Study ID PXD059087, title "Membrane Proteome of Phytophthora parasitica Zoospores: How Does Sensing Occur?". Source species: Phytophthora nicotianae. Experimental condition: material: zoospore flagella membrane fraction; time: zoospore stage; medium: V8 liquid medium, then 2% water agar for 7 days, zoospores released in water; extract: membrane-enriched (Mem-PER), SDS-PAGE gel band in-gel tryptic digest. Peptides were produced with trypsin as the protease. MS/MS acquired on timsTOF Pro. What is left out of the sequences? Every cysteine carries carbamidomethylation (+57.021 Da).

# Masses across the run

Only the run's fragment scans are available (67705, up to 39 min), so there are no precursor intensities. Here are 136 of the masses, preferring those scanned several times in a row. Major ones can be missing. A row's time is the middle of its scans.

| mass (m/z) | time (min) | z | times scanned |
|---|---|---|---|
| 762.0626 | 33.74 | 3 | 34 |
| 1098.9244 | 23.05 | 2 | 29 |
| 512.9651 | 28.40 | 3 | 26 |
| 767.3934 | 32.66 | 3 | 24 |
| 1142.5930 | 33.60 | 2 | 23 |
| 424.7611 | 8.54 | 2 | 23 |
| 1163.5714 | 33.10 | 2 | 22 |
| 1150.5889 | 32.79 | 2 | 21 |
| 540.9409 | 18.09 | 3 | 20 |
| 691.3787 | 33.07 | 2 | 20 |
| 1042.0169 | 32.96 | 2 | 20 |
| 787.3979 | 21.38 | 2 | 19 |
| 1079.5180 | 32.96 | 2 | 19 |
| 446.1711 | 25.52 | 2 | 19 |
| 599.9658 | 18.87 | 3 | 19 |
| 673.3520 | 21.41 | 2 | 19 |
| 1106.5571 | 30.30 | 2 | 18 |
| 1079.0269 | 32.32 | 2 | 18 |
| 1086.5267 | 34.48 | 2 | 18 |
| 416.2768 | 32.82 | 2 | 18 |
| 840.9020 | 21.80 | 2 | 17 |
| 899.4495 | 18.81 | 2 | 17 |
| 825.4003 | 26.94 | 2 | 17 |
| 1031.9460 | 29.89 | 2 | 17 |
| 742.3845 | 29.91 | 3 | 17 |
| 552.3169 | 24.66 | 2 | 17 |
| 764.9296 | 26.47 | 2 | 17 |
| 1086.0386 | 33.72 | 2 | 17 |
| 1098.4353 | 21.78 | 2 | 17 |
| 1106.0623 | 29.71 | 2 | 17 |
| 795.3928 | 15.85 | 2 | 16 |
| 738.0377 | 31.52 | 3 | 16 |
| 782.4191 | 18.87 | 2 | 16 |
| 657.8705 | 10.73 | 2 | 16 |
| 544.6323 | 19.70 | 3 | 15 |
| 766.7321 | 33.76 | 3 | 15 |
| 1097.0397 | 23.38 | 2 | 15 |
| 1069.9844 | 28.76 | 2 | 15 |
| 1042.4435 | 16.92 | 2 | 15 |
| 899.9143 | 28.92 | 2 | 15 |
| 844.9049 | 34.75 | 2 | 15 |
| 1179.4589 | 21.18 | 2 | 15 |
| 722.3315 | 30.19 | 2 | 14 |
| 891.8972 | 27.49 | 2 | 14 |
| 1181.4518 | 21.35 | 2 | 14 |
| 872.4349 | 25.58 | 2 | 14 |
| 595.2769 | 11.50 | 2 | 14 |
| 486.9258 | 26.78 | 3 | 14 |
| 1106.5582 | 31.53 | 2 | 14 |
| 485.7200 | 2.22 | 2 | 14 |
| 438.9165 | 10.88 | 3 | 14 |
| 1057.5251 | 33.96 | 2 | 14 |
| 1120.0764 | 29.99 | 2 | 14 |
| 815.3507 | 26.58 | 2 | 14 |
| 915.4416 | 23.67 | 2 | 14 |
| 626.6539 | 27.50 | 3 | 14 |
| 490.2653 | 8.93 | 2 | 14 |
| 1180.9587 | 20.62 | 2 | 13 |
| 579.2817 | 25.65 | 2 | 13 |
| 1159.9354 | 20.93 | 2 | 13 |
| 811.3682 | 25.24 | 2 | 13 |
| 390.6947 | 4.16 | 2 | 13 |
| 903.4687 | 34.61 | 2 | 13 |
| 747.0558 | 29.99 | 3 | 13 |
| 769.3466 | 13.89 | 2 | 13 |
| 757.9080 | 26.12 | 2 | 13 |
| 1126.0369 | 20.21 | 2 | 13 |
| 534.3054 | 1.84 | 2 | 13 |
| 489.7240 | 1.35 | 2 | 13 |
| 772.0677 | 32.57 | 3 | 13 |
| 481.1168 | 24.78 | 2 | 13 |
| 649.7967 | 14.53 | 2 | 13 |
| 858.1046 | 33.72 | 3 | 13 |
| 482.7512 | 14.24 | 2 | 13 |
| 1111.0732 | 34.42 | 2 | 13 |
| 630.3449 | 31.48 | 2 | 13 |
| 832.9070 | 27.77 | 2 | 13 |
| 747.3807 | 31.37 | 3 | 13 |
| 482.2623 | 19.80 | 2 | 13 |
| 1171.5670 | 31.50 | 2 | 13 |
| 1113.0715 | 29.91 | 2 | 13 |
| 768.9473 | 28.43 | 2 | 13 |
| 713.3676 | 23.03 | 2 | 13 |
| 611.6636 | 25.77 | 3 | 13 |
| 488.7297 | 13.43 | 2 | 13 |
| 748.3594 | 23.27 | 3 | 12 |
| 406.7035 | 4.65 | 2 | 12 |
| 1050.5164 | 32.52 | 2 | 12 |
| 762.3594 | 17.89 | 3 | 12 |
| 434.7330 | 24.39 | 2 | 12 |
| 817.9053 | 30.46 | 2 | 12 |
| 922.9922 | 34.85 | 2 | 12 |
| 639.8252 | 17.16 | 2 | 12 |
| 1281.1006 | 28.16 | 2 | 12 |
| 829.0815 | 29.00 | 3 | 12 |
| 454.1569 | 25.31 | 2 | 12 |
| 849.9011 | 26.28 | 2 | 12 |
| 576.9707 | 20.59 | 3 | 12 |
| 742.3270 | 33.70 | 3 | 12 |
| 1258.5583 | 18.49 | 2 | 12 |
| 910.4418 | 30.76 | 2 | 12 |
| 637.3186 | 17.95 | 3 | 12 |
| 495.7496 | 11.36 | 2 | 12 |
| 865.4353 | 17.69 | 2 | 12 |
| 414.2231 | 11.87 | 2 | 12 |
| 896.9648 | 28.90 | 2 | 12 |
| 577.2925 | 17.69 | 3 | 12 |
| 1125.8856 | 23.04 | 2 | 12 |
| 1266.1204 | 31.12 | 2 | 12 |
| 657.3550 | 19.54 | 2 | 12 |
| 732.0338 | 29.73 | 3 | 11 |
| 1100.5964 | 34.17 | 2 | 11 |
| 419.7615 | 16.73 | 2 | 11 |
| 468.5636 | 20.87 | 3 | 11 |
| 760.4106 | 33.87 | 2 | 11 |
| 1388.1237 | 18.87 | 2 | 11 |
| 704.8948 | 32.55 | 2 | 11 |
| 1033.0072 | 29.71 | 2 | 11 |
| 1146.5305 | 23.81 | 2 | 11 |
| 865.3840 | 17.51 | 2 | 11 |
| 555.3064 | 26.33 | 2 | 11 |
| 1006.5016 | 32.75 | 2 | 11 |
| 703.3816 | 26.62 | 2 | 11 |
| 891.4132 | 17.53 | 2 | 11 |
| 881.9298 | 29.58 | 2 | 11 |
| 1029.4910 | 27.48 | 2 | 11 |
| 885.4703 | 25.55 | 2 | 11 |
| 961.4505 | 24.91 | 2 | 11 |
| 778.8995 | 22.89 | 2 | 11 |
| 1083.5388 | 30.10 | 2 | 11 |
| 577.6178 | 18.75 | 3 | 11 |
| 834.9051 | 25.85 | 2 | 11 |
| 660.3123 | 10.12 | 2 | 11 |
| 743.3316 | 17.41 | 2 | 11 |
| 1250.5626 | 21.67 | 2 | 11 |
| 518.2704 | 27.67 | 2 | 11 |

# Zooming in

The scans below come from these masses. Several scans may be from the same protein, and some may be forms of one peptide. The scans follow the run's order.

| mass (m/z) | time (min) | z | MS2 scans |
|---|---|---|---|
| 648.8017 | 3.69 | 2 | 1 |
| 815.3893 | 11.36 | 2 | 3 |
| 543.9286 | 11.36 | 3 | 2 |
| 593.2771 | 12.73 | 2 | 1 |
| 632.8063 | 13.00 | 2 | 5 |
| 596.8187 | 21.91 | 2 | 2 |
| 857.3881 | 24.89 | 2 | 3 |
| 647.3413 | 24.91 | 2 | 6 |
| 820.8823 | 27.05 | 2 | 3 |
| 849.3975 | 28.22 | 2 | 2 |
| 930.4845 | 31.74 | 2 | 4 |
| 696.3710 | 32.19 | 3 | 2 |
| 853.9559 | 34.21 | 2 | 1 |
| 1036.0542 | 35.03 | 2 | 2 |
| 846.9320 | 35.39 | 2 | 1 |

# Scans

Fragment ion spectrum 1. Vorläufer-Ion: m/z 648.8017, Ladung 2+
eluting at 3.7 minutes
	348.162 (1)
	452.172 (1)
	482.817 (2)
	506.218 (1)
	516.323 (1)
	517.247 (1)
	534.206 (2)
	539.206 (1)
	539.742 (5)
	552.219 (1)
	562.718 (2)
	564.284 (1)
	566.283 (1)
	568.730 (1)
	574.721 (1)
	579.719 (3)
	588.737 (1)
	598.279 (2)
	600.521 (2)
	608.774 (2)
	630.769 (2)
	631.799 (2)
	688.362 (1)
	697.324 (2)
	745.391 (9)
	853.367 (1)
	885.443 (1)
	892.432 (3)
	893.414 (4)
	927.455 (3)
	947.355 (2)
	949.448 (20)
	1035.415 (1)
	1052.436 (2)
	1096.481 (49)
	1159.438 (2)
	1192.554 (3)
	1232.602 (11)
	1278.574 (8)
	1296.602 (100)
Peaks accounted for: 688.362 [y8], 745.391 [y9], 892.432 [y10], 949.448 [y11], 1096.481 [y12], 598.279 [y13 2+], 348.162 [b3], 552.219 [b5], 885.443 [y11-CH4SO], 539.742 [y12-H2O 2+], 566.283 [y13-CH4SO 2+], 534.206 [b5-H2O], 1035.415 [b12-H2O], 1296.602 [precursor]
Peptide: TVM[Oxidation]GM[Oxidation]GTSGGAAPK
Confidence in the match: 0.90
Could also be: none close

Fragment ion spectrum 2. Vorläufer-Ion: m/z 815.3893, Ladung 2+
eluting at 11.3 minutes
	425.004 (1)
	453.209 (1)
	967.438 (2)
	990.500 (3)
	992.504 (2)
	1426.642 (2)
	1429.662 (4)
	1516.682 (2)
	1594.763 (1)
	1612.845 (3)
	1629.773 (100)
Peaks accounted for: 967.438 [y8], 1429.662 [y12], 1516.682 [y13], 453.209 [b4], 1426.642 [b12], 1629.773 [precursor]
Peptide: LSHDPIHDNAYYGK
Confidence in the match: 0.90
Could also be: none close

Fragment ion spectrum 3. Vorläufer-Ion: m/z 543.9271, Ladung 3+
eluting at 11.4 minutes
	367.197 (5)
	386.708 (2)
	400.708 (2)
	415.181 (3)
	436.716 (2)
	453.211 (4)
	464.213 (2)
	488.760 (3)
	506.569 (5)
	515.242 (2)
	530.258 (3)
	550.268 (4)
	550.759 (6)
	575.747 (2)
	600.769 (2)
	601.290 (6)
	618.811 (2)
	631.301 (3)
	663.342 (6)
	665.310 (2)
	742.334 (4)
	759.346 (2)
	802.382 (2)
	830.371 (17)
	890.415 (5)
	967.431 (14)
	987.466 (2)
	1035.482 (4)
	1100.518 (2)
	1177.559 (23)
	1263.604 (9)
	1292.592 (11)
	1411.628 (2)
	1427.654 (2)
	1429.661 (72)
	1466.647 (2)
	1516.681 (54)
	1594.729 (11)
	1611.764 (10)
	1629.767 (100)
Same neutral mass as scan 2, at another charge and at about the same time. Shared peaks include that scan's b4, y8, y12 and y13.
Peaks accounted for: 367.197 [y3], 530.258 [y4], 601.290 [y5], 830.371 [y7], 967.431 [y8], 1177.559 [y10], 1292.592 [y11], 1429.661 [y12], 1516.681 [y13], 453.211 [b4], 550.268 [b5], 663.342 [b6], 400.708 [b7 2+], 515.242 [b9 2+], 1100.518 [b10], 550.759 [b10 2+], 742.334 [b13 2+], 1411.628 [y12-H2O], 1466.647 [b13-NH3], 1629.767 [precursor]
Peptide: LSHDPIHDNAYYGK
Confidence in the match: 0.99
Could also be: none close

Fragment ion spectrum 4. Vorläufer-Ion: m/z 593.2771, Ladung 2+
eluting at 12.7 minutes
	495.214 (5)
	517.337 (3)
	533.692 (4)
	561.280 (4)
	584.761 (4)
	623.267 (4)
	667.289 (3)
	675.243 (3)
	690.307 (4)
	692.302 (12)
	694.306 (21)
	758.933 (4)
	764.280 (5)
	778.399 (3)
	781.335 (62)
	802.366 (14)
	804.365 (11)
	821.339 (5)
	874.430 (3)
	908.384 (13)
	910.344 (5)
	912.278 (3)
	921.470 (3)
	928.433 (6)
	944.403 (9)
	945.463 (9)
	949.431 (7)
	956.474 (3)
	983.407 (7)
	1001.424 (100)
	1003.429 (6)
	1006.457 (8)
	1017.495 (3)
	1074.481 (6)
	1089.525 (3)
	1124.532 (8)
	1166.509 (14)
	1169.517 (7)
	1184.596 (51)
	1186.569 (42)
Peaks accounted for: 495.214 [y4], 623.267 [y5], 694.306 [y6], 781.335 [y7], 944.403 [y8], 1001.424 [y9], 983.407 [y9-H2O], 584.761 [precursor-NH3 2+]
Peptide: AIGYSAQGMCK
Confidence in the match: 0.99
Could also be: none close

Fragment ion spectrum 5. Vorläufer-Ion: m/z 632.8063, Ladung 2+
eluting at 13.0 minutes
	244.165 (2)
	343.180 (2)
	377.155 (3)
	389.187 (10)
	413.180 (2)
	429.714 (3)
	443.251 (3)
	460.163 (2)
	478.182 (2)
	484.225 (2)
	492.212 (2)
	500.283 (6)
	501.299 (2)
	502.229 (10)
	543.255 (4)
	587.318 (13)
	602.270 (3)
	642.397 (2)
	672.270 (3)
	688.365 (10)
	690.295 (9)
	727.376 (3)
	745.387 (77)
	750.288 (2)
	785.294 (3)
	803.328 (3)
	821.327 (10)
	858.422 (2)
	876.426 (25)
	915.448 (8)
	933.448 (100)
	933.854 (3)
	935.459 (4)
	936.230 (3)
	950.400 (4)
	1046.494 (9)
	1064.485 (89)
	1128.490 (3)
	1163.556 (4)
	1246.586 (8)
Compared with scan 1, the neutral mass is about 31.99 Da lighter. Shared peaks include that scan's y8 and y9. Shifted by that mass: scan 1's y12 to 1064.485.
Peaks accounted for: 244.165 [y2], 500.283 [y6], 587.318 [y7], 688.365 [y8], 745.387 [y9], 876.426 [y10], 933.448 [y11], 1064.485 [y12], 1163.556 [y13], 389.187 [b4], 950.400 [b11], 727.376 [y9-H2O], 858.422 [y10-H2O], 429.714 [y10-H2O 2+], 915.448 [y11-H2O]
Peptide: TVMGMGTSGGAAPK
Confidence in the match: 0.99
Could also be: none close

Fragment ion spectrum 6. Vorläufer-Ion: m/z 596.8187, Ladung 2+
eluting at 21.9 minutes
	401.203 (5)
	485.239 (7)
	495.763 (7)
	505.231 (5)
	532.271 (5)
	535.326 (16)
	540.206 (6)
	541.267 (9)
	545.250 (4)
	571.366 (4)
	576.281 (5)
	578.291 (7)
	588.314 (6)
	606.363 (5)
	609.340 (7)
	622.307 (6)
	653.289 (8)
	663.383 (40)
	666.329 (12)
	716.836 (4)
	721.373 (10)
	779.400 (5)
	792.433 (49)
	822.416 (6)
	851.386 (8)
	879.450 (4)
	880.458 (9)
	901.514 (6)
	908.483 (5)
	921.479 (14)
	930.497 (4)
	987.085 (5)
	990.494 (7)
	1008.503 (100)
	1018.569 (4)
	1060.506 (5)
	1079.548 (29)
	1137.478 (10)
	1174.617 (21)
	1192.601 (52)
Peaks accounted for: 535.326 [y5], 606.363 [y6], 663.383 [y7], 792.433 [y8], 921.479 [y9], 1008.503 [y10], 1079.548 [y11], 401.203 [b4], 990.494 [y10-H2O]
Peptide: IASEEGAGALFK
Confidence in the match: 0.99
Could also be: none close

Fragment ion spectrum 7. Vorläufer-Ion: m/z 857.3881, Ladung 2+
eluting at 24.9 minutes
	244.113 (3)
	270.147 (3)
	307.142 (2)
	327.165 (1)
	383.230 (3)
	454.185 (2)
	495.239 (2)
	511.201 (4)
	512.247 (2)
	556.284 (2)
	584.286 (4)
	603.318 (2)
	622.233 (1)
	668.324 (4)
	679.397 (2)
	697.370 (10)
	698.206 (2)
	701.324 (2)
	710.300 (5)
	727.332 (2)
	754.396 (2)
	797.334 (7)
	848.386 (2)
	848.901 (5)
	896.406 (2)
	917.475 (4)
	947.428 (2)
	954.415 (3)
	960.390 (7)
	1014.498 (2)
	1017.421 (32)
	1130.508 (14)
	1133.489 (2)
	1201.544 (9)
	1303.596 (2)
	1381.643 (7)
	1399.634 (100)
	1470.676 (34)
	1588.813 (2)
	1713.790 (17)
Peaks accounted for: 307.142 [y2], 454.185 [y3], 511.201 [y4], 710.300 [y6], 797.334 [y7], 960.390 [y8], 1017.421 [y9], 1130.508 [y10], 1201.544 [y11], 1399.634 [y13], 1470.676 [y14], 244.113 [b2], 584.286 [b6], 697.370 [b7], 754.396 [b8], 917.475 [b9], 622.233 [y5-NH3], 1381.643 [y13-H2O], 727.332 [y14-NH3 2+], 495.239 [b5-H2O], 848.386 [precursor-H2O 2+], 1713.790 [precursor], 270.147 [internal APT], 383.230 [internal PTAI], 603.318 [internal PTAIGY]
Peptide: GWAPTAIGYSAQGM[Oxidation]CK
Confidence in the match: 0.99
Could also be: none close

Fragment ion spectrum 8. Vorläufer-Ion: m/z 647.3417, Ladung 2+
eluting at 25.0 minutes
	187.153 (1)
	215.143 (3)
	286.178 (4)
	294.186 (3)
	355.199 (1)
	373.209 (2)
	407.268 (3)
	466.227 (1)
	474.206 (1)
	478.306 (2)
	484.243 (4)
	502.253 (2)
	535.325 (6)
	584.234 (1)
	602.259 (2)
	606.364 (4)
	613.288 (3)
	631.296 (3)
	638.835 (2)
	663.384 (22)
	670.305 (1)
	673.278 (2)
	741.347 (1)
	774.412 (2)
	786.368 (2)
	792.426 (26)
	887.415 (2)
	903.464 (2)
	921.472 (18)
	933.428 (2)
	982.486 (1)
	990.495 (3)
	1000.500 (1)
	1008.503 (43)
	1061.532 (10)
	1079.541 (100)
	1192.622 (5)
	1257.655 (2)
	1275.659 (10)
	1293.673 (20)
Compared with scan 6, the neutral mass is about 101.05 Da heavier. Recurring here: that scan's y5, y6, y7, y8, y9, y10 and y11. Moved by the same mass: that scan's b4 to 502.253 (b5 here).
Peaks accounted for: 294.186 [y2], 407.268 [y3], 478.306 [y4], 535.325 [y5], 606.364 [y6], 663.384 [y7], 792.426 [y8], 921.472 [y9], 1008.503 [y10], 1079.541 [y11], 1192.622 [y12], 215.143 [b2], 286.178 [b3], 373.209 [b4], 502.253 [b5], 631.296 [b6], 887.415 [b10], 1000.500 [b11], 774.412 [y8-H2O], 903.464 [y9-H2O], 990.495 [y10-H2O], 1061.532 [y11-H2O], 355.199 [b4-H2O], 484.243 [b5-H2O], 613.288 [b6-H2O], 670.305 [b7-H2O], 741.347 [b8-H2O], 982.486 [b11-H2O], 638.835 [precursor-NH3 2+], 1293.673 [precursor]
Peptide: TIASEEGAGALFK
Confidence in the match: 0.99
Could also be: none close

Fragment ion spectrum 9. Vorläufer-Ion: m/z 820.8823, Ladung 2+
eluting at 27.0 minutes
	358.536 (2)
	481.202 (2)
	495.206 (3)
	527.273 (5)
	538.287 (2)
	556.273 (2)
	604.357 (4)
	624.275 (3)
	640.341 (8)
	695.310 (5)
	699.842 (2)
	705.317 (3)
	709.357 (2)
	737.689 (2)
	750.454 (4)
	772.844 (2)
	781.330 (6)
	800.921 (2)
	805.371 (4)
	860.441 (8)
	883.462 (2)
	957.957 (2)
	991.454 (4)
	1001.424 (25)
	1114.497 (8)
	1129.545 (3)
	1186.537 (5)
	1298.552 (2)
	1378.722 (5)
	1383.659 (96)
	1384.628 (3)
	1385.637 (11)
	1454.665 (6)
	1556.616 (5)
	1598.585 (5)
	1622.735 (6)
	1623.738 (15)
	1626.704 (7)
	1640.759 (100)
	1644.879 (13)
Compared with scan 4, this peptide measures about 455.21 Da heavier. Shared peaks include that scan's y4, y7 and y9.
Peaks accounted for: 495.206 [y4], 781.330 [y7], 1001.424 [y9], 1114.497 [y10], 1383.659 [y13], 1454.665 [y14], 640.341 [b6], 860.441 [b8], 1129.545 [b11-NH3], 1186.537 [b12-NH3], 1640.759 [precursor]
Peptide: WAPTAIGYSAQGMCK
Confidence in the match: 0.80
Could also be: none close

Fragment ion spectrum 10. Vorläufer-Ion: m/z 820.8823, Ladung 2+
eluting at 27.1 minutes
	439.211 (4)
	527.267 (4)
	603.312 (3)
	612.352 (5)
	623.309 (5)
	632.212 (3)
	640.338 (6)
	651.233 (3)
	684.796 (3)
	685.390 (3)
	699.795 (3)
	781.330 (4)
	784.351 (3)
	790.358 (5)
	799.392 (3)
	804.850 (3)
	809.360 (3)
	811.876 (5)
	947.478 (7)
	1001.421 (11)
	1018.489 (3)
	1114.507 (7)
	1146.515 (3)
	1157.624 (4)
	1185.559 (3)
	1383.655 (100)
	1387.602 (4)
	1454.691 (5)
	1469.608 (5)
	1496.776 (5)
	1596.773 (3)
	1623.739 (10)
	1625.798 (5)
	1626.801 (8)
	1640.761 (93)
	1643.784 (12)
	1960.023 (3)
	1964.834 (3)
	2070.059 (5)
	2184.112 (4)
Peaks accounted for: 781.330 [y7], 1001.421 [y9], 1114.507 [y10], 1185.559 [y11], 1383.655 [y13], 1454.691 [y14], 527.267 [b5], 640.338 [b6], 947.478 [b9], 1018.489 [b10], 612.352 [a6], 811.876 [precursor-H2O 2+], 1640.761 [precursor]
Peptide: WAPTAIGYSAQGMCK
Confidence in the match: 0.99
Could also be: none close

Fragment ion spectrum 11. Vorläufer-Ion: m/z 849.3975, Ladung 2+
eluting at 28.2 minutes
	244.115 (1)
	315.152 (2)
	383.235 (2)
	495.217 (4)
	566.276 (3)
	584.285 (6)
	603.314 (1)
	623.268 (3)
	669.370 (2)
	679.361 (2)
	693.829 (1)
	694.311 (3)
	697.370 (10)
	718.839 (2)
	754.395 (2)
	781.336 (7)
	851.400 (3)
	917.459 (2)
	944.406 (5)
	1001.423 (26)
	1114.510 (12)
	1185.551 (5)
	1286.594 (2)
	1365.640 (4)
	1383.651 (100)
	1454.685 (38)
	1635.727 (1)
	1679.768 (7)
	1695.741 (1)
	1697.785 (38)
Relative to scan 7, this peptide measures about 15.98 Da lighter. The peaks in common include scan 7's b6, b7, b8 and b9. Shifted by that mass: scan 7's y6 to 694.311, y7 to 781.336, y8 to 944.406, y9 to 1001.423, y10 to 1114.510.
Peaks accounted for: 623.268 [y5], 694.311 [y6], 781.336 [y7], 944.406 [y8], 1001.423 [y9], 1114.510 [y10], 1185.551 [y11], 1286.594 [y12], 1383.651 [y13], 1454.685 [y14], 315.152 [b3], 584.285 [b6], 697.370 [b7], 754.395 [b8], 917.459 [b9], 1365.640 [y13-H2O], 718.839 [y14-H2O 2+], 566.276 [b6-H2O], 679.361 [b7-H2O], 1697.785 [precursor], 603.314 [internal PTAIGY]
Peptide: GWAPTAIGYSAQGMCK
Confidence in the match: 0.99
Could also be: none close

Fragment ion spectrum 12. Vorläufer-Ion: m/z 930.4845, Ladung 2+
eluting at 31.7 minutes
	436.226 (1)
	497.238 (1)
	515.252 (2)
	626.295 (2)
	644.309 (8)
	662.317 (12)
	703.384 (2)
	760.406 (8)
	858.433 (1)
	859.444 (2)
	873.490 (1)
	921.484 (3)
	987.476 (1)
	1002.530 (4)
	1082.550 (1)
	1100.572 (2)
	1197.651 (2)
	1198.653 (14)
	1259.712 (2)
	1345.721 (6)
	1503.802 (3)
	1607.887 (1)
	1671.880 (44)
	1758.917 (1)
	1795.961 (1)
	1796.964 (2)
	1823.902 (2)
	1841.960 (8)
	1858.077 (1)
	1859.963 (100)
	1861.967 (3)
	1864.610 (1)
Peaks accounted for: 436.226 [y4], 703.384 [y7], 760.406 [y8], 873.490 [y9], 1002.530 [y10], 1198.653 [y12], 1345.721 [y13], 1503.802 [y15], 1671.880 [y17], 1758.917 [y18], 515.252 [b6], 662.317 [b7], 858.433 [b9], 987.476 [b10], 1100.572 [b11], 1607.887 [y17-CH4SO], 497.238 [b6-H2O], 644.309 [b7-H2O], 1082.550 [b11-H2O], 921.484 [precursor-H2O 2+], 1859.963 [precursor]
Peptide: TSPAGTFPVELGPAVAAM[Oxidation]K
Confidence in the match: 0.98
Could also be: none close

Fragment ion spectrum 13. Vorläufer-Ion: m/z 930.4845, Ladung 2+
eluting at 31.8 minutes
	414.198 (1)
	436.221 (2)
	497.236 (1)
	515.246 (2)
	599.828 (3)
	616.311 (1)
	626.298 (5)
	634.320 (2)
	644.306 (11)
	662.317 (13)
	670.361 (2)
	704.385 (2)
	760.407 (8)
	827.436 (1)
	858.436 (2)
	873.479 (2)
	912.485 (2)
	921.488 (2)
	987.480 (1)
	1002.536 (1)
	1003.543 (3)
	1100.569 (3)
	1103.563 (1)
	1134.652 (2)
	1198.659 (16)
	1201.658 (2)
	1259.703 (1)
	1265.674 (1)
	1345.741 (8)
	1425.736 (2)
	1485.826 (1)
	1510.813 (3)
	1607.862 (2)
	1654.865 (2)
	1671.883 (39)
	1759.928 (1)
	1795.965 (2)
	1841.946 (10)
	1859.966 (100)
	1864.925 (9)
Same precursor as scan 12 and at about the same time. Recurring here: that scan's b11, y4, y8, y9, y10, y12, y13 and y17.
Peaks accounted for: 436.221 [y4], 760.407 [y8], 873.479 [y9], 1002.536 [y10], 1198.659 [y12], 599.828 [y12 2+], 1345.741 [y13], 1671.883 [y17], 414.198 [b5], 515.246 [b6], 662.317 [b7], 858.436 [b9], 987.480 [b10], 1100.569 [b11], 1134.652 [y12-CH4SO], 1654.865 [y17-NH3], 827.436 [y17-H2O 2+], 497.236 [b6-H2O], 644.306 [b7-H2O], 634.320 [a7], 921.488 [precursor-H2O 2+], 1859.966 [precursor]
Peptide: TSPAGTFPVELGPAVAAM[Oxidation]K
Confidence in the match: 0.90
Could also be: none close

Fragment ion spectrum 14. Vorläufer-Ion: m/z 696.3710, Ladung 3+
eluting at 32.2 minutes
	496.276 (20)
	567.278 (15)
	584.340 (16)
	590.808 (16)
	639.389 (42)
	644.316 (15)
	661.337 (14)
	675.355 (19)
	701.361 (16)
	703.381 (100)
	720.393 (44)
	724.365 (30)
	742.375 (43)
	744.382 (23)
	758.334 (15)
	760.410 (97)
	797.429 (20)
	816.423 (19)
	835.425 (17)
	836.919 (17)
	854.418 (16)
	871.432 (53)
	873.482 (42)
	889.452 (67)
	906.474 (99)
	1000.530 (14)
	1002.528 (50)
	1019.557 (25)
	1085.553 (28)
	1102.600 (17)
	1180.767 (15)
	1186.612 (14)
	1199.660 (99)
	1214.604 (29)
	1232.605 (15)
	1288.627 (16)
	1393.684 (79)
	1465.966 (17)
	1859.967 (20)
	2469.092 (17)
Against scan 12, the neutral mass is about 227.14 Da heavier. Shared peaks include that scan's y7, y8, y9 and y10. Shifted by that mass: that scan's b6 to 742.375 (b8 here), b7 to 889.452 (b9 here), b9 to 1085.553 (b11 here), b10 to 1214.604 (b12 here).
Peaks accounted for: 703.381 [y7], 760.410 [y8], 873.482 [y9], 1002.528 [y10], 1859.967 [y19], 742.375 [b8], 889.452 [b9], 1085.553 [b11], 1214.604 [b12], 567.278 [b6-NH3], 724.365 [b8-H2O], 871.432 [b9-H2O], 1186.612 [a12], 496.276 [internal PVELG]
Peptide: VQTSPAGTFPVELGPAVAAM[Oxidation]K
Confidence in the match: 0.90
Could also be: none close

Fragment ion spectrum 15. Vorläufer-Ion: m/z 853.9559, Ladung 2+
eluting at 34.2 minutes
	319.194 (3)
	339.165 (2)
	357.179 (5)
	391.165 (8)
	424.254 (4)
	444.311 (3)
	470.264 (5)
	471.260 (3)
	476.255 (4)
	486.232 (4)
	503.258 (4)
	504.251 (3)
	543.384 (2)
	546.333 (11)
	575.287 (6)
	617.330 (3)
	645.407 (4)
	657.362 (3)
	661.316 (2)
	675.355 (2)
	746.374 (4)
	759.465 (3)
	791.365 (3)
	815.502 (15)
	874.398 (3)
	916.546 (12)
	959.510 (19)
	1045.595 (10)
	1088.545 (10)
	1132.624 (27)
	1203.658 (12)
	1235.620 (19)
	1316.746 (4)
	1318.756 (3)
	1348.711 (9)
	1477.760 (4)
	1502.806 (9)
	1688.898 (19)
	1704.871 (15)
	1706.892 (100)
Peaks accounted for: 319.194 [y3], 546.333 [y5], 815.502 [y8], 916.546 [y9], 1045.595 [y10], 1132.624 [y11], 1203.658 [y12], 1316.746 [y13], 1502.806 [y15], 391.165 [b4], 504.251 [b5], 575.287 [b6], 791.365 [b8], 486.232 [b5-H2O], 874.398 [b9-H2O], 476.255 [a5]
Peptide: GFGQ[Deamidated]IASETGLVNLATK
Confidence in the match: 0.95
Could also be: none close

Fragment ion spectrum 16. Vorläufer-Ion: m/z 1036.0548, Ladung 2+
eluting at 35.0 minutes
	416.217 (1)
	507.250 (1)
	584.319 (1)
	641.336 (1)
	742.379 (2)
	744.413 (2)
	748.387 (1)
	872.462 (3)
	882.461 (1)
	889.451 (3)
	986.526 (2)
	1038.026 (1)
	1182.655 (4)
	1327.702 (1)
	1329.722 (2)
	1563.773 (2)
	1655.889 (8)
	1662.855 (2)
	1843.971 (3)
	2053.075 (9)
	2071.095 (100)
Compared with scan 14, the neutral mass is about 16.00 Da lighter. The peaks in common include scan 14's b8 and b9. Shifted by that mass: scan 14's y8 to 744.413, y10 to 986.526, y19 to 1843.971.
Peaks accounted for: 744.413 [y8], 986.526 [y10], 1182.655 [y12], 1329.722 [y13], 1655.889 [y17], 1843.971 [y19], 416.217 [b4], 584.319 [b6], 641.336 [b7], 742.379 [b8], 889.451 [b9], 1327.702 [b13], 2071.095 [precursor]
Peptide: VQTSPAGTFPVELGPAVAAMK
Confidence in the match: 0.90
Could also be: none close

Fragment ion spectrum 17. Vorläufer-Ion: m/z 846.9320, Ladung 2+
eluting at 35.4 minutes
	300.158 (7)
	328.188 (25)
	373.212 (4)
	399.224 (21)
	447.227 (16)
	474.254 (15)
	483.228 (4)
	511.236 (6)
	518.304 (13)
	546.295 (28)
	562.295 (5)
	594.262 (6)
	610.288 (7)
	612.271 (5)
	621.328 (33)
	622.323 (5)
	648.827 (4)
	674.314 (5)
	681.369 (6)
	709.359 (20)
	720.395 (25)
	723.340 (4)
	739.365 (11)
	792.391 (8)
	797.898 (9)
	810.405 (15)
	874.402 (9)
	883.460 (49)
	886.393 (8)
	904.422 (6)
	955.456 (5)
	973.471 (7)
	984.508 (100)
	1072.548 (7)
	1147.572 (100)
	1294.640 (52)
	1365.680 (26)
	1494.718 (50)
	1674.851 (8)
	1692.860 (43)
Peaks accounted for: 373.212 [y3], 474.254 [y4], 621.328 [y5], 720.395 [y6], 883.460 [y7], 984.508 [y8], 1147.572 [y9], 1294.640 [y10], 1365.680 [y11], 1494.718 [y12], 328.188 [b3], 399.224 [b4], 546.295 [b5], 709.359 [b6], 810.405 [b7], 973.471 [b8], 1072.548 [b9], 792.391 [b7-H2O], 955.456 [b8-H2O], 1692.860 [precursor], 300.158 [internal VEA], 447.227 [internal VEAF], 483.228 [internal AFYT]
Peptide: VVEAFYTYVFTEPK
Confidence in the match: 0.99
Could also be: none close

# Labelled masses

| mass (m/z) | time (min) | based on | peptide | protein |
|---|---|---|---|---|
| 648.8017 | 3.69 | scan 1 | TVM[Oxidation]GM[Oxidation]GTSGGAAPK | Phosphate carrier protein (W2LSR8) |
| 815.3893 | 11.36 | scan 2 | LSHDPIHDNAYYGK | Phosphate carrier protein (W2LSR8) |
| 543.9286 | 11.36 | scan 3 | LSHDPIHDNAYYGK | Phosphate carrier protein (W2LSR8) |
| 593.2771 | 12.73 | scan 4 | AIGYSAQGMCK | Phosphate carrier protein (W2LSR8) |
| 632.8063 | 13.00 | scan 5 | TVMGMGTSGGAAPK | Phosphate carrier protein (W2LSR8) |
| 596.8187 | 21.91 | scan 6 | IASEEGAGALFK | Phosphate carrier protein (W2LSR8) |
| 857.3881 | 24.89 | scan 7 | GWAPTAIGYSAQGM[Oxidation]CK | Phosphate carrier protein (W2LSR8) |
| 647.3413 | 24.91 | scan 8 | TIASEEGAGALFK | Phosphate carrier protein (W2LSR8) |
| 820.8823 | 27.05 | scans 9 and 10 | WAPTAIGYSAQGMCK | Phosphate carrier protein (W2LSR8) |
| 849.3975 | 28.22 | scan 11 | GWAPTAIGYSAQGMCK | Phosphate carrier protein (W2LSR8) |
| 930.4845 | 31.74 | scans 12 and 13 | TSPAGTFPVELGPAVAAM[Oxidation]K | Phosphate carrier protein (W2LSR8) |
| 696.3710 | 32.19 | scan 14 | VQTSPAGTFPVELGPAVAAM[Oxidation]K | Phosphate carrier protein (W2LSR8) |
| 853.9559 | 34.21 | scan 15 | GFGQ[Deamidated]IASETGLVNLATK | Phosphate carrier protein (W2LSR8) |
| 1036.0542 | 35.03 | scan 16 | VQTSPAGTFPVELGPAVAAMK | Phosphate carrier protein (W2LSR8) |
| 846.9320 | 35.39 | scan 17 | VVEAFYTYVFTEPK | Phosphate carrier protein (W2LSR8) |

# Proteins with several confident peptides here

- Scans 1, 2, 3, 4, 5, 6, 7, 8, 10, 11, 12, 13, 14, 15, 16 and 17: 11 peptides of Phosphate carrier protein (AM587_10009230, W2LSR8). These scans cover residues 40-53, 95-123, 176-196, 230-243, 289-305 and 330-343 of its 345 residues. Scan 9 may belong here too.